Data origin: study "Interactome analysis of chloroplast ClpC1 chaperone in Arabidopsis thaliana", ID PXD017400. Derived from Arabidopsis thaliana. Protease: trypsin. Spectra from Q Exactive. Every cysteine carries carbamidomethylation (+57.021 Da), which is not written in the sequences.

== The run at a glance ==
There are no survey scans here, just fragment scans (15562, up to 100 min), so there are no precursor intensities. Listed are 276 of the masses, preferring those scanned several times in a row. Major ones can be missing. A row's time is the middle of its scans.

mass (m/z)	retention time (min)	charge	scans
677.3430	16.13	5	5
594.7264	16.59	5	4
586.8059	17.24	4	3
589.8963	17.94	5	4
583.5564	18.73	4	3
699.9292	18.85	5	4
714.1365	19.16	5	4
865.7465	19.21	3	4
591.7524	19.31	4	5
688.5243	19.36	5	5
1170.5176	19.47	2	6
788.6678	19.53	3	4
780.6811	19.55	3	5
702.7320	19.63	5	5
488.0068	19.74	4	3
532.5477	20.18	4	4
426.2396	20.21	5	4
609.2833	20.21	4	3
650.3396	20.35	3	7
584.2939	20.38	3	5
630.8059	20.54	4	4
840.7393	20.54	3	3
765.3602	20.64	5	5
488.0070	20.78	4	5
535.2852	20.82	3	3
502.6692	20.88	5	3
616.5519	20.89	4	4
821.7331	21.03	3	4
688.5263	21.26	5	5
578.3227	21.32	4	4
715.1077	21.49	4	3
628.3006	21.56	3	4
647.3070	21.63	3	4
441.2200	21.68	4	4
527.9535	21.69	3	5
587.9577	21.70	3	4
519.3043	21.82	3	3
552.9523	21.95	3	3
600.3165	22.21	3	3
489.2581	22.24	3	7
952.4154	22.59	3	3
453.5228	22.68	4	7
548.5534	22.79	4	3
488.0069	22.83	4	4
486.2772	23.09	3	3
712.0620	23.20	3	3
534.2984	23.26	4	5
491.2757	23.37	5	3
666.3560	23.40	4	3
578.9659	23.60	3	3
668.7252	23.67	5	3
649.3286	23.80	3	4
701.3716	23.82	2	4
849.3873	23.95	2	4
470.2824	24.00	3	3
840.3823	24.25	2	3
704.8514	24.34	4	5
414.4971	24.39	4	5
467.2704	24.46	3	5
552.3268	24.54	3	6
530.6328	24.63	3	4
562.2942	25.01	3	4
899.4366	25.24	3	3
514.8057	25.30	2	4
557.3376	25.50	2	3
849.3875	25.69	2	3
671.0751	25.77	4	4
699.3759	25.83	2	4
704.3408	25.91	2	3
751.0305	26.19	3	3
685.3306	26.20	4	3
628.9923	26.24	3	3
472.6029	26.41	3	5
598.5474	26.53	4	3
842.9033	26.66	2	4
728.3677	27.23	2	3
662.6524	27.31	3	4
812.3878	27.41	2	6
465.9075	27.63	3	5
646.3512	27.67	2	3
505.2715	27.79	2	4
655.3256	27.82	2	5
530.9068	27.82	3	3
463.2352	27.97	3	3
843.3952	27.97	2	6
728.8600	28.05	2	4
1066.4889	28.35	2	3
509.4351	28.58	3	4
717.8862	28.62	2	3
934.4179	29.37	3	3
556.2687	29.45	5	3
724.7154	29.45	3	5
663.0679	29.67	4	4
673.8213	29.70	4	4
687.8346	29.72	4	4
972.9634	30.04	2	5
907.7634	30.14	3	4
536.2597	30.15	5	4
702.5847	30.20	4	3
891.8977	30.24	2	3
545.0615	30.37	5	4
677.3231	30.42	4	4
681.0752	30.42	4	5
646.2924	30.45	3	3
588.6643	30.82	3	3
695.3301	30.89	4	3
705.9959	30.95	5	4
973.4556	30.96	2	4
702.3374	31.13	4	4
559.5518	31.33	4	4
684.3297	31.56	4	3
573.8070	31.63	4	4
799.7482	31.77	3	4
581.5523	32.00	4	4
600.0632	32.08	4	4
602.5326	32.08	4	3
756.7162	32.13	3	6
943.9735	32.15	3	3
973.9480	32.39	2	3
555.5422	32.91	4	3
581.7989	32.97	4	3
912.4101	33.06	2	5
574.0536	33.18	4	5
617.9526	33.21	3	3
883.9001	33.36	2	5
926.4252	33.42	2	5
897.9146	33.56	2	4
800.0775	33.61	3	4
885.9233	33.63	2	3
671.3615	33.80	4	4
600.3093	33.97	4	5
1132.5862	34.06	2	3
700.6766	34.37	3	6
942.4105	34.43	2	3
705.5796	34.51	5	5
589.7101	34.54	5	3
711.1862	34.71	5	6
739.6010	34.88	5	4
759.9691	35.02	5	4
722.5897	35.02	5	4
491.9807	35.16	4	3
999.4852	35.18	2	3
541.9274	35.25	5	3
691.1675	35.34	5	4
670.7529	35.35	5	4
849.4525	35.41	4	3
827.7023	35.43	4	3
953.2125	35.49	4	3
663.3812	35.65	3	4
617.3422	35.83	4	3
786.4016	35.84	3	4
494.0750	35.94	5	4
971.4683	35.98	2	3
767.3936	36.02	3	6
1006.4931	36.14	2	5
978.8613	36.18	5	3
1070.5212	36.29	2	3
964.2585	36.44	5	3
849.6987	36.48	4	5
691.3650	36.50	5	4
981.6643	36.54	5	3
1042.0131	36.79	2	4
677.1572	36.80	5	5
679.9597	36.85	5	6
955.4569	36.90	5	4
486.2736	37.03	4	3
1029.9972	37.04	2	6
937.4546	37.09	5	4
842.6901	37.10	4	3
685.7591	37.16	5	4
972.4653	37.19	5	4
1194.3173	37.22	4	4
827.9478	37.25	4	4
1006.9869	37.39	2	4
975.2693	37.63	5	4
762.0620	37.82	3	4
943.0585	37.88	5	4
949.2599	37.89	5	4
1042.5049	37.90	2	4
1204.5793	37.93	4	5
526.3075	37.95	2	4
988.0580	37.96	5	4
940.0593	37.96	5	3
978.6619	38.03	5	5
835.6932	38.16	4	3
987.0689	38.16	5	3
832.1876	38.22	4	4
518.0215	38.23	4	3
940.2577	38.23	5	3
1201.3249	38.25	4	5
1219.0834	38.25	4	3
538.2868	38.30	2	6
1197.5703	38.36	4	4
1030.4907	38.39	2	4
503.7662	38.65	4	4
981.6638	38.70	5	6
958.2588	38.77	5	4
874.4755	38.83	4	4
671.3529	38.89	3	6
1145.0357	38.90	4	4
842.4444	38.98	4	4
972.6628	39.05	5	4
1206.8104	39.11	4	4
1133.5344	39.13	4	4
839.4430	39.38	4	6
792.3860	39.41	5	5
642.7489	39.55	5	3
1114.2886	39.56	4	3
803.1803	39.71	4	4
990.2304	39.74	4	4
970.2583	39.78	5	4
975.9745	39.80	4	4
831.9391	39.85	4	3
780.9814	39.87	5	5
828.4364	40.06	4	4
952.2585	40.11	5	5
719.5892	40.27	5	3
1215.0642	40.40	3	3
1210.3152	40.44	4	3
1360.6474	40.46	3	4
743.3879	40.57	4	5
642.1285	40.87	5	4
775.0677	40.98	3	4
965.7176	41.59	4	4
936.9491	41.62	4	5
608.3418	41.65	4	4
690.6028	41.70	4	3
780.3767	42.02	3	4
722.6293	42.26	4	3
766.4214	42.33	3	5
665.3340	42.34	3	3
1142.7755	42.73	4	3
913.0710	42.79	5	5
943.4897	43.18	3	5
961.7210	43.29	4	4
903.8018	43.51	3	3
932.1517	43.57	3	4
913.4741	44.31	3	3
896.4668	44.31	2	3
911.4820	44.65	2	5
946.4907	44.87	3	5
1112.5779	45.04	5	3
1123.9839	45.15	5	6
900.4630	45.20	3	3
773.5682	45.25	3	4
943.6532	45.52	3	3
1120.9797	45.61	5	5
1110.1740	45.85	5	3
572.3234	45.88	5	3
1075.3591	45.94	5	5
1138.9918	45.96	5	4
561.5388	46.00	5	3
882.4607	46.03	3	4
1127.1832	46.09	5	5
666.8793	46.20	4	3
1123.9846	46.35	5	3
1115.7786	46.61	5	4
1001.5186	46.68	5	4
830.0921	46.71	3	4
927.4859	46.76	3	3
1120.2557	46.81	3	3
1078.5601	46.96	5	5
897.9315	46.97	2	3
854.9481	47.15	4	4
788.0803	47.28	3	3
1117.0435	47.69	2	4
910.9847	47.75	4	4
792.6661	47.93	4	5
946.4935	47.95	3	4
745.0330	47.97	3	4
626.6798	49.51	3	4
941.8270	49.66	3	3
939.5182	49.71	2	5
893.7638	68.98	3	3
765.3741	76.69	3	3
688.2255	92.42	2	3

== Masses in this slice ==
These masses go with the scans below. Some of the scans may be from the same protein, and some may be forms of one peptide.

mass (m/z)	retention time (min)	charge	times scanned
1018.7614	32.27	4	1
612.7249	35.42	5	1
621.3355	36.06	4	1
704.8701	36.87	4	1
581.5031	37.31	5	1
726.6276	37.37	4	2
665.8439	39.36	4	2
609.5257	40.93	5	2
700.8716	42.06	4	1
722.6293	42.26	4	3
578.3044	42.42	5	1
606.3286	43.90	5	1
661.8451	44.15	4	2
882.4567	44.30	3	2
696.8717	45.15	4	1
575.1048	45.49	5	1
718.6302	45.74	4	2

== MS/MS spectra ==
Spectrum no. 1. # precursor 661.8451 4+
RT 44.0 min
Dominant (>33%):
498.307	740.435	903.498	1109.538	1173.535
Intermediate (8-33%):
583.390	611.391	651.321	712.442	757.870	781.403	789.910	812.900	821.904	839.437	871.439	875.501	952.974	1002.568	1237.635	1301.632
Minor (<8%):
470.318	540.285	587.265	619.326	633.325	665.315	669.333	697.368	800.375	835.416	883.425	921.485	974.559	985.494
Assignments: 540.285 y4 | 669.333 y5 +E | 800.375 y6 +M | 1173.535 y9 +PEF | 587.265 y9²⁺ | 1301.632 y10 +K | 651.321 y10²⁺ | 757.870 y12²⁺ +NV | 821.904 y13²⁺ +Q | 871.439 y14²⁺ +V | 952.974 y15²⁺ +Y | 498.307 b4 | 611.391 b5 +L | 740.435 b6 +E | 903.498 b7 +Y | 1002.568 b8 +V | 1109.538 y9-CH4SO | 1237.635 y10-CH4SO | 789.910 y13-CH4SO²⁺ | 812.900 y13-H2O²⁺ | 839.437 y14-CH4SO²⁺ | 712.442 a6 | 875.501 a7
Leading candidate: RDILLEYVQNVKPEFMEM(+15.99)FVK (confidence 98%)
Protein: At1g63610 (F24D7.19, Q9CAC8)

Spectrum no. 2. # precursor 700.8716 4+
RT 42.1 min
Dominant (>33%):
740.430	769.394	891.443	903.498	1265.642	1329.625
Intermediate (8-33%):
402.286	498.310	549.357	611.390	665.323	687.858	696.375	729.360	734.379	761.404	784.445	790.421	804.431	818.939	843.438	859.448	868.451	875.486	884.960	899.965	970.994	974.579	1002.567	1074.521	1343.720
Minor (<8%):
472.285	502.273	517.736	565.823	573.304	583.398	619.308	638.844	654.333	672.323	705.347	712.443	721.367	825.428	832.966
Compared with scan 1, the neutral mass is about 156.11 Da heavier. Recurring here: that scan's b4, b5, b6, b7 and b8. Shifted by that mass, divided by the ion's charge: scan 1's y4 to 696.375 (y5 here), y5 to 825.428 (y6 here), y9 to 1329.625 (y10 here), y9²⁺ to 665.323 (y10²⁺ here), y10²⁺ to 729.360 (y11²⁺ here).
Assignments: 402.286 y3 +VKR | 549.357 y4 +F | 696.375 y5 +M(+15.99) | 825.428 y6 +E | 1329.625 y10 | 665.323 y10²⁺ | 729.360 y11²⁺ +K | 899.965 y14²⁺ +QNV | 498.310 b4 | 611.390 b5 +L | 740.430 b6 +E | 903.498 b7 +Y | 1002.567 b8 +V | 565.823 b9²⁺ +Q | 1343.720 b11 +NV | 1265.642 y10-CH4SO | 891.443 y14-NH3²⁺ | 583.398 a5 | 712.443 a6
Leading candidate: RDILLEYVQNVKPEFMEM(+15.99)FVKR (confidence 75%); RDILLEYVQNVKPEFM(+15.99)EMFVKR (confidence 20%)
The doubt is over which residue is modified.
Protein: At1g63610 (F24D7.19, Q9CAC8)

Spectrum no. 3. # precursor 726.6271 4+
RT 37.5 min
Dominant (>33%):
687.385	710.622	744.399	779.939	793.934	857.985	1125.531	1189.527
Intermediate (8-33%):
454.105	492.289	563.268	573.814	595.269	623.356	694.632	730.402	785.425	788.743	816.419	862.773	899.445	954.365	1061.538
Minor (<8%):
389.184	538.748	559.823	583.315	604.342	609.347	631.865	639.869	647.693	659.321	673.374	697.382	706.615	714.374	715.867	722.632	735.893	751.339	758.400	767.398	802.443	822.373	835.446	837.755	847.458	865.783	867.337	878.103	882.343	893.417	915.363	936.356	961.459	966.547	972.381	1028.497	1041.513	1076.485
Assignments: 1189.527 y9 | 595.269 y9²⁺ | 659.321 y10²⁺ +K | 492.289 b8²⁺ | 573.814 b9²⁺ +Y | 623.356 b10²⁺ +V | 687.385 b11²⁺ +Q | 744.399 b12²⁺ +N | 793.934 b13²⁺ +V | 857.985 b14²⁺ +K | 647.693 b16³⁺ +PE | 788.743 b19³⁺ +FM(+15.99)E | 837.755 b20³⁺ +M(+15.99) | 1125.531 y9-CH4SO | 563.268 y9-CH4SO²⁺ | 966.547 b8-NH3 | 735.893 b12-NH3²⁺ | 785.425 b13-NH3²⁺
Leading candidate: SRRDILLEYVQNVKPEFM(+15.99)EM(+15.99)FVK (confidence 90%)
Protein: At1g63610 (F24D7.19, Q9CAC8)

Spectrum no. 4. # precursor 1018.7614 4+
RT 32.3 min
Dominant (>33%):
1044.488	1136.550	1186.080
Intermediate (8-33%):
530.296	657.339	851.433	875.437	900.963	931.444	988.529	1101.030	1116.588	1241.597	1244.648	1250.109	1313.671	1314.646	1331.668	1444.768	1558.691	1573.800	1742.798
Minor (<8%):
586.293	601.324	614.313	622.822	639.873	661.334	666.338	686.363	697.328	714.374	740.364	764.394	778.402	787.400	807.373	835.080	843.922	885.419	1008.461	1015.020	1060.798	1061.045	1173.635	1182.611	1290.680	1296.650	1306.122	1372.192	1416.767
Assignments: 530.296 y5 | 601.324 y6 +A | 764.394 y7 +Y | 1008.461 y9 +ED | 931.444 y17²⁺ | 1044.488 y19²⁺ +PE | 1101.030 y20²⁺ +L | 1136.550 y21²⁺ +A | 1186.080 y22²⁺ +V | 1250.109 y23²⁺ +Q | 1314.646 y24²⁺ +E | 875.437 b7 | 988.529 b8 +L | 1116.588 b9 +Q | 1244.648 b10 +Q | 622.822 b10²⁺ | 1331.668 b11 +S | 666.338 b11²⁺ | 1444.768 b12 +L | 1573.800 b13 +E | 787.400 b13²⁺ | 851.433 b14²⁺ +Q | 900.963 b15²⁺ +V | 1241.597 y23-NH3²⁺ | 1306.122 y24-NH3²⁺ | 614.313 b10-NH3²⁺ | 1313.671 b11-H2O | 657.339 b11-H2O²⁺ | 714.374 b12-NH3²⁺ | 778.402 b13-H2O²⁺ | 1416.767 a12
Leading candidate: NAQYRLELQQSLEQVALPEPRDQKGGDEDYAPGTQK (confidence 90%)
Protein: At1g63610 (F24D7.19, Q9CAC8)

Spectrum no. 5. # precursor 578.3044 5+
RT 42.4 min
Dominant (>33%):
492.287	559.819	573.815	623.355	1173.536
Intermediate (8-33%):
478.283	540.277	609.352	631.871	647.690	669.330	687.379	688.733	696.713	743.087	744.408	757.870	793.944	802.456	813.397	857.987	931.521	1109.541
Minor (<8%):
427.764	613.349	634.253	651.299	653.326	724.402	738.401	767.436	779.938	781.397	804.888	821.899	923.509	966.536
Relative to scan 3, the neutral mass is about 15.99 Da lighter. The peaks in common include scan 3's b8²⁺, b9²⁺, b10²⁺, b11²⁺, b12²⁺, b13²⁺, b14²⁺ and b16³⁺. Shifted by that mass: that scan's y9 to 1173.536.
Assignments: 540.277 y4 | 669.330 y5 +E | 1173.536 y9 | 757.870 y12²⁺ +NVK | 821.899 y13²⁺ +Q | 427.764 b7²⁺ | 492.287 b8²⁺ +E | 573.815 b9²⁺ +Y | 623.355 b10²⁺ +V | 687.379 b11²⁺ +Q | 744.408 b12²⁺ +N | 793.944 b13²⁺ +V | 857.987 b14²⁺ +K | 647.690 b16³⁺ +PE | 696.713 b17³⁺ +F | 1109.541 y9-CH4SO | 813.397 y13-NH3²⁺ | 724.402 b6-NH3 | 966.536 b8-NH3 | 634.253 int(PEFME)
Leading candidate: SRRDILLEYVQNVKPEFMEM(+15.99)FVK (confidence 90%); SRRDILLEYVQNVKPEFM(+15.99)EMFVK (confidence 10%)
The doubt is over which residue is modified.
Protein: At1g63610 (F24D7.19, Q9CAC8)

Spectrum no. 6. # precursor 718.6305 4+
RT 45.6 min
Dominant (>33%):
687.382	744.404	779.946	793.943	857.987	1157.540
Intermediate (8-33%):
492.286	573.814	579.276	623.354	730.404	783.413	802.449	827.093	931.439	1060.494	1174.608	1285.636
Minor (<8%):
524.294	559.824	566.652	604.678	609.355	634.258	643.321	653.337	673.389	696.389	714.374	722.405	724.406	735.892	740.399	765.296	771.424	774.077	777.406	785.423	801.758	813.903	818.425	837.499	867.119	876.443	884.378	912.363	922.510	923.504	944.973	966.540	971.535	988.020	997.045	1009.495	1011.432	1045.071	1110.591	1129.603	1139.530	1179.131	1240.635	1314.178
Relative to scan 5, the neutral mass is about 15.99 Da lighter. The peaks in common include that scan's b8²⁺, b9²⁺, b10²⁺, b11²⁺, b12²⁺, b13²⁺ and b14²⁺. Shifted by that mass, divided by the ion's charge: scan 5's y4 to 524.294, y5 to 653.337, y9 to 1157.540, y13²⁺ to 813.903.
Assignments: 524.294 y4 | 653.337 y5 +E | 931.439 y7 +FM | 1060.494 y8 +E | 1157.540 y9 +P | 579.276 y9²⁺ | 1285.636 y10 +K | 643.321 y10²⁺ | 813.903 y13²⁺ +QNV | 944.973 y15²⁺ +YV | 1009.495 y16²⁺ +E | 1179.131 y19²⁺ +ILL | 492.286 b8²⁺ | 573.814 b9²⁺ +Y | 623.354 b10²⁺ +V | 687.382 b11²⁺ +Q | 744.404 b12²⁺ +N | 793.943 b13²⁺ +V | 857.987 b14²⁺ +K | 604.678 b15³⁺ +P | 740.399 b18³⁺ +EFM | 1174.608 b19²⁺ +E | 783.413 b19³⁺ | 827.093 b20³⁺ +M | 1139.530 y9-H2O | 724.406 b6-NH3 | 837.499 b7-NH3 | 966.540 b8-NH3 | 1129.603 b9-NH3 | 735.892 b12-NH3²⁺ | 785.423 b13-NH3²⁺ | 714.374 precursor-NH3⁴⁺ | 634.258 int(PEFME) | 765.296 int(PEFMEM)
Leading candidate: SRRDILLEYVQNVKPEFMEMFVK (confidence 99%)
Protein: At1g63610 (F24D7.19, Q9CAC8)

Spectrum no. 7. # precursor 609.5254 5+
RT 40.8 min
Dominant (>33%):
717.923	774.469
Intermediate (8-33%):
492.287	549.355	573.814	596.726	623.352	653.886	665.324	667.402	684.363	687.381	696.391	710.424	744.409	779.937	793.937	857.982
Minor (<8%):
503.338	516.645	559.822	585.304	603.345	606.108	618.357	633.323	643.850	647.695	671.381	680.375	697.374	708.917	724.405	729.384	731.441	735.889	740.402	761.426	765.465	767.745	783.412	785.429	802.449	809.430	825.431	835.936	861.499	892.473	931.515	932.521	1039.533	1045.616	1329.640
Relative to scan 3, the neutral mass is about 140.11 Da heavier. Recurring here: that scan's b8²⁺, b9²⁺, b10²⁺, b11²⁺, b12²⁺, b13²⁺, b14²⁺ and b16³⁺. Moved by the same mass, divided by the ion's charge: that scan's y9 to 1329.640 (y10 here), y9²⁺ to 665.324 (y10²⁺ here), y10²⁺ to 729.384 (y11²⁺ here).
Assignments: 549.355 y4 | 696.391 y5 +M(+15.99) | 825.431 y6 +E | 1329.640 y10 | 665.324 y10²⁺ | 729.384 y11²⁺ +K | 835.936 y13²⁺ +NV | 633.323 y15³⁺ +VQ | 492.287 b8²⁺ | 573.814 b9²⁺ +Y | 623.352 b10²⁺ +V | 687.381 b11²⁺ +Q | 744.409 b12²⁺ +N | 793.937 b13²⁺ +V | 857.982 b14²⁺ +K | 647.695 b16³⁺ +PE | 740.402 b18³⁺ +FM | 783.412 b19³⁺ +E | 892.473 y7-CH4SO | 697.374 y11-CH4SO²⁺ | 724.405 b6-NH3 | 735.889 b12-NH3²⁺ | 785.429 b13-NH3²⁺ | 596.726 precursor-CH4SO⁵⁺ | 606.108 precursor-NH3⁵⁺
Leading candidate: SRRDILLEYVQNVKPEFMEM(+15.99)FVKR (confidence 85%); SRRDILLEYVQNVKPEFM(+15.99)EMFVKR (confidence 5%)
The doubt is over which residue is modified.
Protein: At1g63610 (F24D7.19, Q9CAC8)

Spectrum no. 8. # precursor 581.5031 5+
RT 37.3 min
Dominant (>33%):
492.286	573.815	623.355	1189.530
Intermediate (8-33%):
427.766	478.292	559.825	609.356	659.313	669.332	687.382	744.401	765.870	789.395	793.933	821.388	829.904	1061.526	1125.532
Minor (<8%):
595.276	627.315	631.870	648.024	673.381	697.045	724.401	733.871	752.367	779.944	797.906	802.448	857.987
Same neutral mass as scan 3, at another charge and at about the same time. The peaks in common include scan 3's b10²⁺, b11²⁺, b12²⁺, b13²⁺, b14²⁺, y9, y9²⁺ and y10²⁺.
Assignments: 669.332 y5 | 1189.530 y9 | 595.276 y9²⁺ | 659.313 y10²⁺ +K | 765.870 y12²⁺ +NV | 829.904 y13²⁺ +Q | 427.766 b7²⁺ | 492.286 b8²⁺ +E | 573.815 b9²⁺ +Y | 623.355 b10²⁺ +V | 687.382 b11²⁺ +Q | 744.401 b12²⁺ +N | 793.933 b13²⁺ +V | 857.987 b14²⁺ +K | 752.367 y6-CH4SO | 1125.532 y9-CH4SO | 627.315 y10-CH4SO²⁺ | 733.871 y12-CH4SO²⁺ | 797.906 y13-CH4SO²⁺ | 821.388 y13-NH3²⁺ | 724.401 b6-NH3
Leading candidate: SRRDILLEYVQNVKPEFM(+15.99)EM(+15.99)FVK (confidence 90%)
Protein: At1g63610 (F24D7.19, Q9CAC8)

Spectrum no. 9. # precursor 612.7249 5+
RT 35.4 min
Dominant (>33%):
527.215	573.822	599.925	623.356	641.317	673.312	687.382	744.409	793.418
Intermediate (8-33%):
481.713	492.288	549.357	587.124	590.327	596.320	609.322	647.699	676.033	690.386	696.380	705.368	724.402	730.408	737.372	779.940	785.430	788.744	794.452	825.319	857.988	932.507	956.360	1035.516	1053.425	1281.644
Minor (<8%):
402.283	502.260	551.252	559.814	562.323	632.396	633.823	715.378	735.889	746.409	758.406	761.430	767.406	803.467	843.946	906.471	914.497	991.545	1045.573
Compared with scan 7, the neutral mass is about 16.00 Da heavier. The peaks in common include that scan's b9²⁺, b10²⁺, b11²⁺, b12²⁺, b14²⁺, b16³⁺, y4 and y5. Shifted by that mass, divided by the ion's charge: that scan's b19³⁺ to 788.744, y10²⁺ to 673.312, y11²⁺ to 737.372.
Assignments: 402.283 y3 +VKR | 549.357 y4 +F | 696.380 y5 +M(+15.99) | 673.312 y10²⁺ | 737.372 y11²⁺ +K | 991.545 y23³⁺ | 492.288 b8²⁺ | 573.822 b9²⁺ +Y | 623.356 b10²⁺ +V | 687.382 b11²⁺ +Q | 744.409 b12²⁺ +N | 857.988 b14²⁺ +VK | 647.699 b16³⁺ +PE | 788.744 b19³⁺ +FM(+15.99)E | 632.396 y5-CH4SO | 761.430 y6-CH4SO | 1281.644 y10-CH4SO | 705.368 y11-CH4SO²⁺ | 724.402 b6-NH3 | 735.889 b12-NH3²⁺ | 785.430 b13-NH3²⁺ | 599.925 precursor-CH4SO⁵⁺ | 609.322 precursor-NH3⁵⁺
Leading candidate: SRRDILLEYVQNVKPEFM(+15.99)EM(+15.99)FVKR (confidence 90%)
Protein: At1g63610 (F24D7.19, Q9CAC8)

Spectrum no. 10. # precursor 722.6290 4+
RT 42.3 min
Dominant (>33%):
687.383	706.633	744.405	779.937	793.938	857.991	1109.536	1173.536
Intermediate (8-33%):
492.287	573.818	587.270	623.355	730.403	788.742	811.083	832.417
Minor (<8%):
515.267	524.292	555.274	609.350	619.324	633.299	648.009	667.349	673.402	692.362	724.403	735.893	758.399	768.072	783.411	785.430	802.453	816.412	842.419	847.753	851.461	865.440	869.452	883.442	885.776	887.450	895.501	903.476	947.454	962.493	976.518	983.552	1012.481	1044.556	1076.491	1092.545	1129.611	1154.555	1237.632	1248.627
The same neutral mass as scan 5, at another charge and at about the same time. A modification may sit on another residue here, which would move the fragments between the two sites. Recurring here: scan 5's b8²⁺, b9²⁺, b10²⁺, b11²⁺, b12²⁺, b13²⁺, b14²⁺ and y9.
Assignments: 524.292 y4 | 947.454 y7 +FM(+15.99)E | 1076.491 y8 +E | 1173.536 y9 +P | 587.270 y9²⁺ | 515.267 b4 | 983.552 b8 | 492.287 b8²⁺ | 573.818 b9²⁺ +Y | 623.355 b10²⁺ +V | 687.383 b11²⁺ +Q | 744.405 b12²⁺ +N | 793.938 b13²⁺ +V | 857.991 b14²⁺ +K | 1044.556 b17²⁺ +PEF | 788.742 b19³⁺ +M(+15.99)E | 832.417 b20³⁺ +M | 883.442 y7-CH4SO | 1012.481 y8-CH4SO | 1109.536 y9-CH4SO | 555.274 y9-CH4SO²⁺ | 1237.632 y10-CH4SO | 724.403 b6-NH3 | 1129.611 b9-NH3 | 735.893 b12-NH3²⁺ | 785.430 b13-NH3²⁺ | 706.633 precursor-CH4SO⁴⁺
Leading candidate: SRRDILLEYVQNVKPEFM(+15.99)EMFVK (confidence 90%); SRRDILLEYVQNVKPEFMEM(+15.99)FVK (confidence 10%)
The doubt is over which residue is modified.
Protein: At1g63610 (F24D7.19, Q9CAC8)

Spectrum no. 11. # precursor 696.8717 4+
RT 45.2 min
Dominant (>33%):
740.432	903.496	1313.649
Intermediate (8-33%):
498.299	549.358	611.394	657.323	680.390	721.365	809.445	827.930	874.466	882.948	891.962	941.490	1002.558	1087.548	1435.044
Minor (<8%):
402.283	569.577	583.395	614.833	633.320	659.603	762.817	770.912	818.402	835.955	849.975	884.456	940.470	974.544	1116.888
Relative to scan 1, this peptide measures about 140.11 Da heavier. Recurring here: that scan's b4, b5, b6, b7 and b8. Moved by the same mass, divided by the ion's charge: scan 1's y4 to 680.390 (y5 here), y5 to 809.445 (y6 here), y6 to 940.470 (y7 here), y9 to 1313.649 (y10 here), y9²⁺ to 657.323 (y10²⁺ here).
Assignments: 402.283 y3 +VKR | 549.358 y4 +F | 680.390 y5 +M | 809.445 y6 +E | 940.470 y7 +M | 1087.548 y8 +F | 1313.649 y10 +PE | 657.323 y10²⁺ | 721.365 y11²⁺ +K | 770.912 y12²⁺ +V | 827.930 y13²⁺ +N | 891.962 y14²⁺ +Q | 941.490 y15²⁺ +V | 498.299 b4 | 611.394 b5 +L | 740.432 b6 +E | 903.496 b7 +Y | 1002.558 b8 +V | 882.948 y14-H2O²⁺ | 583.395 a5
Leading candidate: RDILLEYVQNVKPEFMEMFVKR (confidence 99%)
Protein: At1g63610 (F24D7.19, Q9CAC8)

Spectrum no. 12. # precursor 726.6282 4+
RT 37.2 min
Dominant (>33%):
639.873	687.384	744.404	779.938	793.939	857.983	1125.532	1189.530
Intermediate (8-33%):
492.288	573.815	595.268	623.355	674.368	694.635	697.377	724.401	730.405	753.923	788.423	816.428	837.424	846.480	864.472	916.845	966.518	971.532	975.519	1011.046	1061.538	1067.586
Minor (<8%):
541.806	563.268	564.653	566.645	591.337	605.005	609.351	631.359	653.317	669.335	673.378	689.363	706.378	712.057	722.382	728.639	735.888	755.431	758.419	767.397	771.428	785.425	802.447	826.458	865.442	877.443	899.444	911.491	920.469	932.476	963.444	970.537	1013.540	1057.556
The same precursor as scan 3 and at about the same time. The peaks in common include that scan's b9²⁺, b10²⁺, b11²⁺, b12²⁺, b13²⁺, b14²⁺, y9 and y9²⁺.
Assignments: 669.335 y5 | 963.444 y7 +FM(+15.99) | 1189.530 y9 +PE | 595.268 y9²⁺ | 492.288 b8²⁺ | 573.815 b9²⁺ +Y | 623.355 b10²⁺ +V | 687.384 b11²⁺ +Q | 744.404 b12²⁺ +N | 793.939 b13²⁺ +V | 857.983 b14²⁺ +K | 1125.532 y9-CH4SO | 563.268 y9-CH4SO²⁺ | 735.888 b12-NH3²⁺ | 785.425 b13-NH3²⁺
Leading candidate: SRRDILLEYVQNVKPEFM(+15.99)EM(+15.99)FVK (confidence 90%)
Protein: At1g63610 (F24D7.19, Q9CAC8)

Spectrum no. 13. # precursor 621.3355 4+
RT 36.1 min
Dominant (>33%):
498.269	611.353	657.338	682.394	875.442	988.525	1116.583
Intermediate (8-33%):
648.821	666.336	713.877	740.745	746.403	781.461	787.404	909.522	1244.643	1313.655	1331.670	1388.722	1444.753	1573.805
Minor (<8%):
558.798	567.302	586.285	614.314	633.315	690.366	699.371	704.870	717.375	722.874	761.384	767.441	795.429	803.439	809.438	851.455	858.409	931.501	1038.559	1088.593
Compared with scan 4, this peptide measures about 1589.70 Da lighter. Recurring here: scan 4's b8, b9, b10, b11, b11²⁺, b12, b13 and b13²⁺.
Assignments: 498.269 y4 | 611.353 y5 +L | 682.394 y6 +A | 781.461 y7 +V | 909.522 y8 +Q | 1038.559 y9 +E | 633.315 b5 | 746.403 b6 +L | 875.442 b7 +E | 988.525 b8 +L | 1116.583 b9 +Q | 558.798 b9²⁺ | 1244.643 b10 +Q | 1331.670 b11 +S | 666.336 b11²⁺ | 1444.753 b12 +L | 722.874 b12²⁺ | 1573.805 b13 +E | 787.404 b13²⁺ | 795.429 y14-H2O²⁺ | 858.409 b7-NH3 | 614.314 b10-NH3²⁺ | 1313.655 b11-H2O | 657.338 b11-H2O²⁺ | 713.877 b12-H2O²⁺ | 1088.593 a9
Leading candidate: NAQYRLELQQSLEQVALPEPR (confidence 99%)
Protein: At1g63610 (F24D7.19, Q9CAC8)

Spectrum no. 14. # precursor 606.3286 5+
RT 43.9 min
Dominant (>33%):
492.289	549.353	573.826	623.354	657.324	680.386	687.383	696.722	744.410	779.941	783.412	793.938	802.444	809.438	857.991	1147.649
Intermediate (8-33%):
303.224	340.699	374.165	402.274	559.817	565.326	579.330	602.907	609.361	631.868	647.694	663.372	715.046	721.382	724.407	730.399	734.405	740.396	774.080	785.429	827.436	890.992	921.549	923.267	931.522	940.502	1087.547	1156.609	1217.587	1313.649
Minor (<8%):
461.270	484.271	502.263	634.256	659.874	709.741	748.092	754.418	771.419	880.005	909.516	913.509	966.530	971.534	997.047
Against scan 7, the neutral mass is about 15.98 Da lighter. The peaks in common include that scan's b11²⁺, b12²⁺, b13²⁺, b14²⁺, b16³⁺, b18³⁺, b19³⁺ and y4. Moved by the same mass, divided by the ion's charge: that scan's y6 to 809.438, y10 to 1313.649, y10²⁺ to 657.324, y11²⁺ to 721.382.
Assignments: 549.353 y4 | 680.386 y5 +M | 340.699 y5²⁺ | 809.438 y6 +E | 1087.547 y8 +FM | 1313.649 y10 +PE | 657.324 y10²⁺ | 721.382 y11²⁺ +K | 492.289 b8²⁺ | 573.826 b9²⁺ +Y | 623.354 b10²⁺ +V | 687.383 b11²⁺ +Q | 744.410 b12²⁺ +N | 793.938 b13²⁺ +V | 857.991 b14²⁺ +K | 647.694 b16³⁺ +PE | 696.722 b17³⁺ +F | 740.396 b18³⁺ +M | 783.412 b19³⁺ +E | 663.372 y5-NH3 | 724.407 b6-NH3 | 966.530 b8-NH3 | 785.429 b13-NH3²⁺ | 634.256 int(PEFME)
Leading candidate: SRRDILLEYVQNVKPEFMEMFVKR (confidence 99%)
Protein: At1g63610 (F24D7.19, Q9CAC8)

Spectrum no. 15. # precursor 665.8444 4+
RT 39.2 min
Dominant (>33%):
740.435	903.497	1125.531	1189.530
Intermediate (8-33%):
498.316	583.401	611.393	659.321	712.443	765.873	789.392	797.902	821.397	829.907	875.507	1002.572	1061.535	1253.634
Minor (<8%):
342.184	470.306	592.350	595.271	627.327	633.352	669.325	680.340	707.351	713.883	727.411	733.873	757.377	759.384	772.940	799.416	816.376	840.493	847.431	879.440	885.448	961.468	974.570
Relative to scan 1, the neutral mass is about 16.00 Da heavier. Recurring here: that scan's b4, b5, b6, b7, b8 and y5. Shifted by that mass, divided by the ion's charge: that scan's y6 to 816.376, y9 to 1189.530, y9²⁺ to 595.271, y10²⁺ to 659.321, y12²⁺ to 765.873.
Assignments: 669.325 y5 | 816.376 y6 +M(+15.99) | 1189.530 y9 +PEF | 595.271 y9²⁺ | 659.321 y10²⁺ +K | 765.873 y12²⁺ +NV | 829.907 y13²⁺ +Q | 879.440 y14²⁺ +V | 759.384 y18³⁺ | 498.316 b4 | 611.393 b5 +L | 740.435 b6 +E | 903.497 b7 +Y | 1002.572 b8 +V | 1125.531 y9-CH4SO | 1253.634 y10-CH4SO | 733.873 y12-CH4SO²⁺ | 757.377 y12-NH3²⁺ | 797.902 y13-CH4SO²⁺ | 821.397 y13-NH3²⁺ | 727.411 b12-H2O²⁺ | 583.401 a5 | 712.443 a6 | 875.507 a7 | 974.570 a8
Leading candidate: RDILLEYVQNVKPEFM(+15.99)EM(+15.99)FVK (confidence 99%)
Protein: At1g63610 (F24D7.19, Q9CAC8)

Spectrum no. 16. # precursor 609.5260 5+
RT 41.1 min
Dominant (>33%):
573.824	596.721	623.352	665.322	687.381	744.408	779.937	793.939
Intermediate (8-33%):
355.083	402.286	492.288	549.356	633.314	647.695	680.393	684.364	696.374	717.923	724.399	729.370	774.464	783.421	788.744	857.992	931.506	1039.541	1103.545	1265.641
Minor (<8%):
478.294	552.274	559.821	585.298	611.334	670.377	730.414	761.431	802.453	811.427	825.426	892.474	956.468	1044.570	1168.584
Same precursor as scan 7 and at about the same time. A modification may sit on another residue here, which would move the fragments between the two sites. Shared peaks include scan 7's b11²⁺, b12²⁺, b13²⁺, b14²⁺, b16³⁺, y4, y10²⁺ and y11²⁺.
Assignments: 402.286 y3 +VKR | 549.356 y4 +F | 680.393 y5 +M | 956.468 y7 +M(+15.99)E | 1103.545 y8 +F | 552.274 y8²⁺ | 665.322 y10²⁺ +PE | 729.370 y11²⁺ +K | 492.288 b8²⁺ | 573.824 b9²⁺ +Y | 623.352 b10²⁺ +V | 687.381 b11²⁺ +Q | 744.408 b12²⁺ +N | 793.939 b13²⁺ +V | 857.992 b14²⁺ +K | 647.695 b16³⁺ +PE | 1044.570 b17²⁺ +F | 788.744 b19³⁺ +M(+15.99)E | 892.474 y7-CH4SO | 1039.541 y8-CH4SO | 1168.584 y9-CH4SO | 1265.641 y10-CH4SO | 611.334 b5-NH3
Leading candidate: SRRDILLEYVQNVKPEFM(+15.99)EMFVKR (confidence 75%); SRRDILLEYVQNVKPEFMEM(+15.99)FVKR (confidence 25%)
The doubt is over which residue is modified.
Protein: At1g63610 (F24D7.19, Q9CAC8)

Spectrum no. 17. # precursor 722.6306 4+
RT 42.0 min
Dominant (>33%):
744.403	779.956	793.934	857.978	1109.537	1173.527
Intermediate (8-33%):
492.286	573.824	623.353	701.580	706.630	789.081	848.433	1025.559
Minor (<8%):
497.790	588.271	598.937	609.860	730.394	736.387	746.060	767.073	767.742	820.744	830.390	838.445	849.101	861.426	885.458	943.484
The same precursor as scan 10 and at about the same time. Shared peaks include scan 10's b8²⁺, b9²⁺, b10²⁺, b12²⁺, b13²⁺, b14²⁺ and y9.
Assignments: 1173.527 y9 | 492.286 b8²⁺ | 573.824 b9²⁺ +Y | 623.353 b10²⁺ +V | 744.403 b12²⁺ +QN | 793.934 b13²⁺ +V | 857.978 b14²⁺ +K | 1109.537 y9-CH4SO | 706.630 precursor-CH4SO⁴⁺
Leading candidate: SRRDILLEYVQNVKPEFM(+15.99)EMFVK (confidence 55%); SRRDILLEYVQNVKPEFMEM(+15.99)FVK (confidence 35%)
The doubt is over which residue is modified.
Protein: At1g63610 (F24D7.19, Q9CAC8)

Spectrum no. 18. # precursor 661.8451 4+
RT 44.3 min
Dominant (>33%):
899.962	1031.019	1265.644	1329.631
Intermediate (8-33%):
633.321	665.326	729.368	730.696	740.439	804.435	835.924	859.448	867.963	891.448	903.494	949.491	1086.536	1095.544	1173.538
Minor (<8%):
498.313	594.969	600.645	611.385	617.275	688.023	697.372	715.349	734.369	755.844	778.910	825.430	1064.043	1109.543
Relative to scan 7, this peptide measures about 399.24 Da lighter. The peaks in common include that scan's y6, y10, y10²⁺, y11²⁺, y13²⁺ and y15³⁺.
Assignments: 825.430 y6 | 1329.631 y10 | 665.326 y10²⁺ | 729.368 y11²⁺ +K | 778.910 y12²⁺ +V | 835.924 y13²⁺ +N | 899.962 y14²⁺ +Q | 949.491 y15²⁺ +V | 633.321 y15³⁺ | 1031.019 y16²⁺ +Y | 1095.544 y17²⁺ +E | 730.696 y17³⁺ | 1265.644 y10-CH4SO | 697.372 y11-CH4SO²⁺ | 891.448 y14-NH3²⁺ | 1086.536 y17-H2O²⁺
Leading candidate: DILLEYVQNVKPEFMEM(+15.99)FVKR (confidence 80%); DILLEYVQNVKPEFM(+15.99)EMFVKR (confidence 10%)
The doubt is over which residue is modified.
Protein: At1g63610 (F24D7.19, Q9CAC8)

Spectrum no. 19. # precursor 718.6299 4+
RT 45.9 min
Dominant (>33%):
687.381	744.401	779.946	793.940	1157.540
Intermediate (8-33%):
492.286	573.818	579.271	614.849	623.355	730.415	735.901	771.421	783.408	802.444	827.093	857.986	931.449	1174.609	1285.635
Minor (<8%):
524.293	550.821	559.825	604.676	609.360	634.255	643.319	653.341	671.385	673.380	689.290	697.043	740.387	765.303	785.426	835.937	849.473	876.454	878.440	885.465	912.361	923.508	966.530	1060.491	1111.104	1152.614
Same precursor as scan 6 and at about the same time. The peaks in common include that scan's y4, y5, y7, y8, y9, y9²⁺, y10 and y10²⁺.
Assignments: 524.293 y4 | 653.341 y5 +E | 931.449 y7 +FM | 1060.491 y8 +E | 1157.540 y9 +P | 579.271 y9²⁺ | 1285.635 y10 +K | 643.319 y10²⁺ | 492.286 b8²⁺ | 573.818 b9²⁺ +Y | 623.355 b10²⁺ +V | 687.381 b11²⁺ +Q | 744.401 b12²⁺ +N | 793.940 b13²⁺ +V | 857.986 b14²⁺ +K | 604.676 b15³⁺ +P | 740.387 b18³⁺ +EFM | 1174.609 b19²⁺ +E | 783.408 b19³⁺ | 827.093 b20³⁺ +M | 966.530 b8-NH3 | 614.849 b10-NH3²⁺ | 735.901 b12-NH3²⁺ | 785.426 b13-NH3²⁺ | 849.473 b14-NH3²⁺ | 634.255 int(PEFME)
Leading candidate: SRRDILLEYVQNVKPEFMEMFVK (confidence 99%)
Protein: At1g63610 (F24D7.19, Q9CAC8)

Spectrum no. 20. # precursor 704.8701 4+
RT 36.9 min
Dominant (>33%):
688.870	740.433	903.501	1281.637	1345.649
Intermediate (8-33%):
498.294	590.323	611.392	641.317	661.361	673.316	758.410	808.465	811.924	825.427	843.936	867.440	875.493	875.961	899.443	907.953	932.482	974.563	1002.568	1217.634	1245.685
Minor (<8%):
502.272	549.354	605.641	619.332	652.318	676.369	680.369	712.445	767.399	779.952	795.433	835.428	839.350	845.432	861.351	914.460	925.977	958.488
Against scan 11, the neutral mass is about 31.99 Da heavier. The peaks in common include that scan's b5, b6, b7, b8 and y4. Shifted by that mass, divided by the ion's charge: scan 11's y10 to 1345.649, y10²⁺ to 673.316, y13²⁺ to 843.936, y14²⁺ to 907.953.
Assignments: 549.354 y4 | 825.427 y6 +EM(+15.99) | 1345.649 y10 | 673.316 y10²⁺ | 843.936 y13²⁺ +NVK | 907.953 y14²⁺ +Q | 605.641 y14³⁺ | 611.392 b5 | 740.433 b6 +E | 903.501 b7 +Y | 1002.568 b8 +V | 1281.637 y10-CH4SO | 811.924 y13-CH4SO²⁺ | 835.428 y13-NH3²⁺ | 875.961 y14-CH4SO²⁺ | 899.443 y14-NH3²⁺ | 688.870 precursor-CH4SO⁴⁺ | 502.272 int(KPEF)
Leading candidate: RDILLEYVQNVKPEFM(+15.99)EM(+15.99)FVKR (confidence 90%)
Protein: At1g63610 (F24D7.19, Q9CAC8)

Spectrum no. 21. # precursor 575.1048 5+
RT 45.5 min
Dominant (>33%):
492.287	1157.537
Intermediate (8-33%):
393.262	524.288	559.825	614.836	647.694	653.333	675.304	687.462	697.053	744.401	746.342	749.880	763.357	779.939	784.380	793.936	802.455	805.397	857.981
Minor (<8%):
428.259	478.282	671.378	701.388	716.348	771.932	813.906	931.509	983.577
The same neutral mass as scan 19, at another charge and at about the same time. Shared peaks include that scan's b8²⁺, b12²⁺, b13²⁺, b14²⁺, y4, y5 and y9.
Assignments: 524.288 y4 | 653.333 y5 +E | 784.380 y6 +M | 1157.537 y9 +PEF | 749.880 y12²⁺ +NVK | 813.906 y13²⁺ +Q | 983.577 b8 | 492.287 b8²⁺ | 744.401 b12²⁺ | 793.936 b13²⁺ +V | 857.981 b14²⁺ +K | 647.694 b16³⁺ +PE | 805.397 y13-NH3²⁺ | 614.836 b10-NH3²⁺
Leading candidate: SRRDILLEYVQNVKPEFMEMFVK (confidence 90%)
Protein: At1g63610 (F24D7.19, Q9CAC8)

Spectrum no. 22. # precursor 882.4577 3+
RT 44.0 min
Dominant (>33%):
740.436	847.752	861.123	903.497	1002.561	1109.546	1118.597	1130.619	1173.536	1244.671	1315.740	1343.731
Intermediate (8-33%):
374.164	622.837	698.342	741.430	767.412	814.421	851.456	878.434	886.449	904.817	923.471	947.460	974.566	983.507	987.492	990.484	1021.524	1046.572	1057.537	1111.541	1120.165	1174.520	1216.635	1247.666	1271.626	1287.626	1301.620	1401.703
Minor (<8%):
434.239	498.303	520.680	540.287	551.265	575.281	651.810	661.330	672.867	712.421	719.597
Assignments: 540.287 y4 | 1173.536 y9 | 1301.620 y10 +K | 498.303 b4 | 740.436 b6 +LE | 903.497 b7 +Y | 1002.561 b8 +V | 1130.619 b9 +Q | 1244.671 b10 +N | 622.837 b10²⁺ | 1343.731 b11 +V | 974.566 a8 | 1315.740 a11
Leading candidate: RDILLEYVQNVKPEFMEM(+15.99)FVK isolated at M+1 (confidence 70%); RDILLEYVQNVKPEFM(+15.99)EMFVK isolated at M+1 (confidence 20%)
The doubt is over which residue is modified.
Protein: At1g63610 (F24D7.19, Q9CAC8)

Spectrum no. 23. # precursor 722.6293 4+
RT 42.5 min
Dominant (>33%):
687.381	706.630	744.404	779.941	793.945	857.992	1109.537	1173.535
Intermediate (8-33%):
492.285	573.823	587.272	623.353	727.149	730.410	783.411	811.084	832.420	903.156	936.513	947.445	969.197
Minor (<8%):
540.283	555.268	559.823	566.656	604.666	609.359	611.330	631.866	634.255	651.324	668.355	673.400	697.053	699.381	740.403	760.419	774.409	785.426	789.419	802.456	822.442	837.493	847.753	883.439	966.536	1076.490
The same precursor as scan 10 and at about the same time. A modification may sit on another residue here, which would move the fragments between the two sites. Recurring here: that scan's b12²⁺, b13²⁺, b14²⁺, b20³⁺, y7, y8, y9 and y9²⁺.
Assignments: 540.283 y4 | 947.445 y7 +FME | 1076.490 y8 +E | 1173.535 y9 +P | 587.272 y9²⁺ | 651.324 y10²⁺ +K | 492.285 b8²⁺ | 573.823 b9²⁺ +Y | 623.353 b10²⁺ +V | 687.381 b11²⁺ +Q | 744.404 b12²⁺ +N | 793.945 b13²⁺ +V | 857.992 b14²⁺ +K | 604.666 b15³⁺ +P | 740.403 b18³⁺ +EFM | 783.411 b19³⁺ +E | 832.420 b20³⁺ +M(+15.99) | 883.439 y7-CH4SO | 1109.537 y9-CH4SO | 555.268 y9-CH4SO²⁺ | 611.330 b5-NH3 | 837.493 b7-NH3 | 966.536 b8-NH3 | 785.426 b13-NH3²⁺ | 706.630 precursor-CH4SO⁴⁺ | 634.255 int(PEFME)
Leading candidate: SRRDILLEYVQNVKPEFMEM(+15.99)FVK (confidence 80%); SRRDILLEYVQNVKPEFM(+15.99)EMFVK (confidence 20%)
The doubt is over which residue is modified.
Protein: At1g63610 (F24D7.19, Q9CAC8)

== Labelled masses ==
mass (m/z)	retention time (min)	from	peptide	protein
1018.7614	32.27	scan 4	NAQYRLELQQSLEQVALPEPRDQKGGDEDYAPGTQK	F24D7.19
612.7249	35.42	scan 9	SRRDILLEYVQNVKPEFM(+15.99)EM(+15.99)FVKR	F24D7.19
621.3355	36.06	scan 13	NAQYRLELQQSLEQVALPEPR	F24D7.19
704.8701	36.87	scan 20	RDILLEYVQNVKPEFM(+15.99)EM(+15.99)FVKR	F24D7.19
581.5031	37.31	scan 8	SRRDILLEYVQNVKPEFM(+15.99)EM(+15.99)FVK	F24D7.19
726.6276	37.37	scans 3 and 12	SRRDILLEYVQNVKPEFM(+15.99)EM(+15.99)FVK	F24D7.19
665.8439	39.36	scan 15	RDILLEYVQNVKPEFM(+15.99)EM(+15.99)FVK	F24D7.19
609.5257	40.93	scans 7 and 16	SRRDILLEYVQNVKPEFMEM(+15.99)FVKR (site uncertain)	F24D7.19
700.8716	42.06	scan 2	RDILLEYVQNVKPEFMEM(+15.99)FVKR (site uncertain)	F24D7.19
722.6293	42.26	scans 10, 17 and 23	SRRDILLEYVQNVKPEFM(+15.99)EMFVK (site uncertain)	F24D7.19
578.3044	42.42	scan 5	SRRDILLEYVQNVKPEFMEM(+15.99)FVK (site uncertain)	F24D7.19
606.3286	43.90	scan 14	SRRDILLEYVQNVKPEFMEMFVKR	F24D7.19
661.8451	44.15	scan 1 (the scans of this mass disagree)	RDILLEYVQNVKPEFMEM(+15.99)FVK	F24D7.19
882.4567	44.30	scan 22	RDILLEYVQNVKPEFMEM(+15.99)FVK isolated at M+1 (site uncertain)	F24D7.19
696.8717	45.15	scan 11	RDILLEYVQNVKPEFMEMFVKR	F24D7.19
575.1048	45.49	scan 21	SRRDILLEYVQNVKPEFMEMFVK	F24D7.19
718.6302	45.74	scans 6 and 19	SRRDILLEYVQNVKPEFMEMFVK	F24D7.19

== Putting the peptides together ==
- Scans 1, 2, 3, 4, 5, 6, 7, 8, 9, 10, 11, 12, 13, 14, 15, 16, 17, 18, 19, 20, 21, 22 and 23: 7 peptides of At1g63610 (F24D7.19, Q9CAC8). These scans cover residues 84-107 and 159-194 of its 340 residues.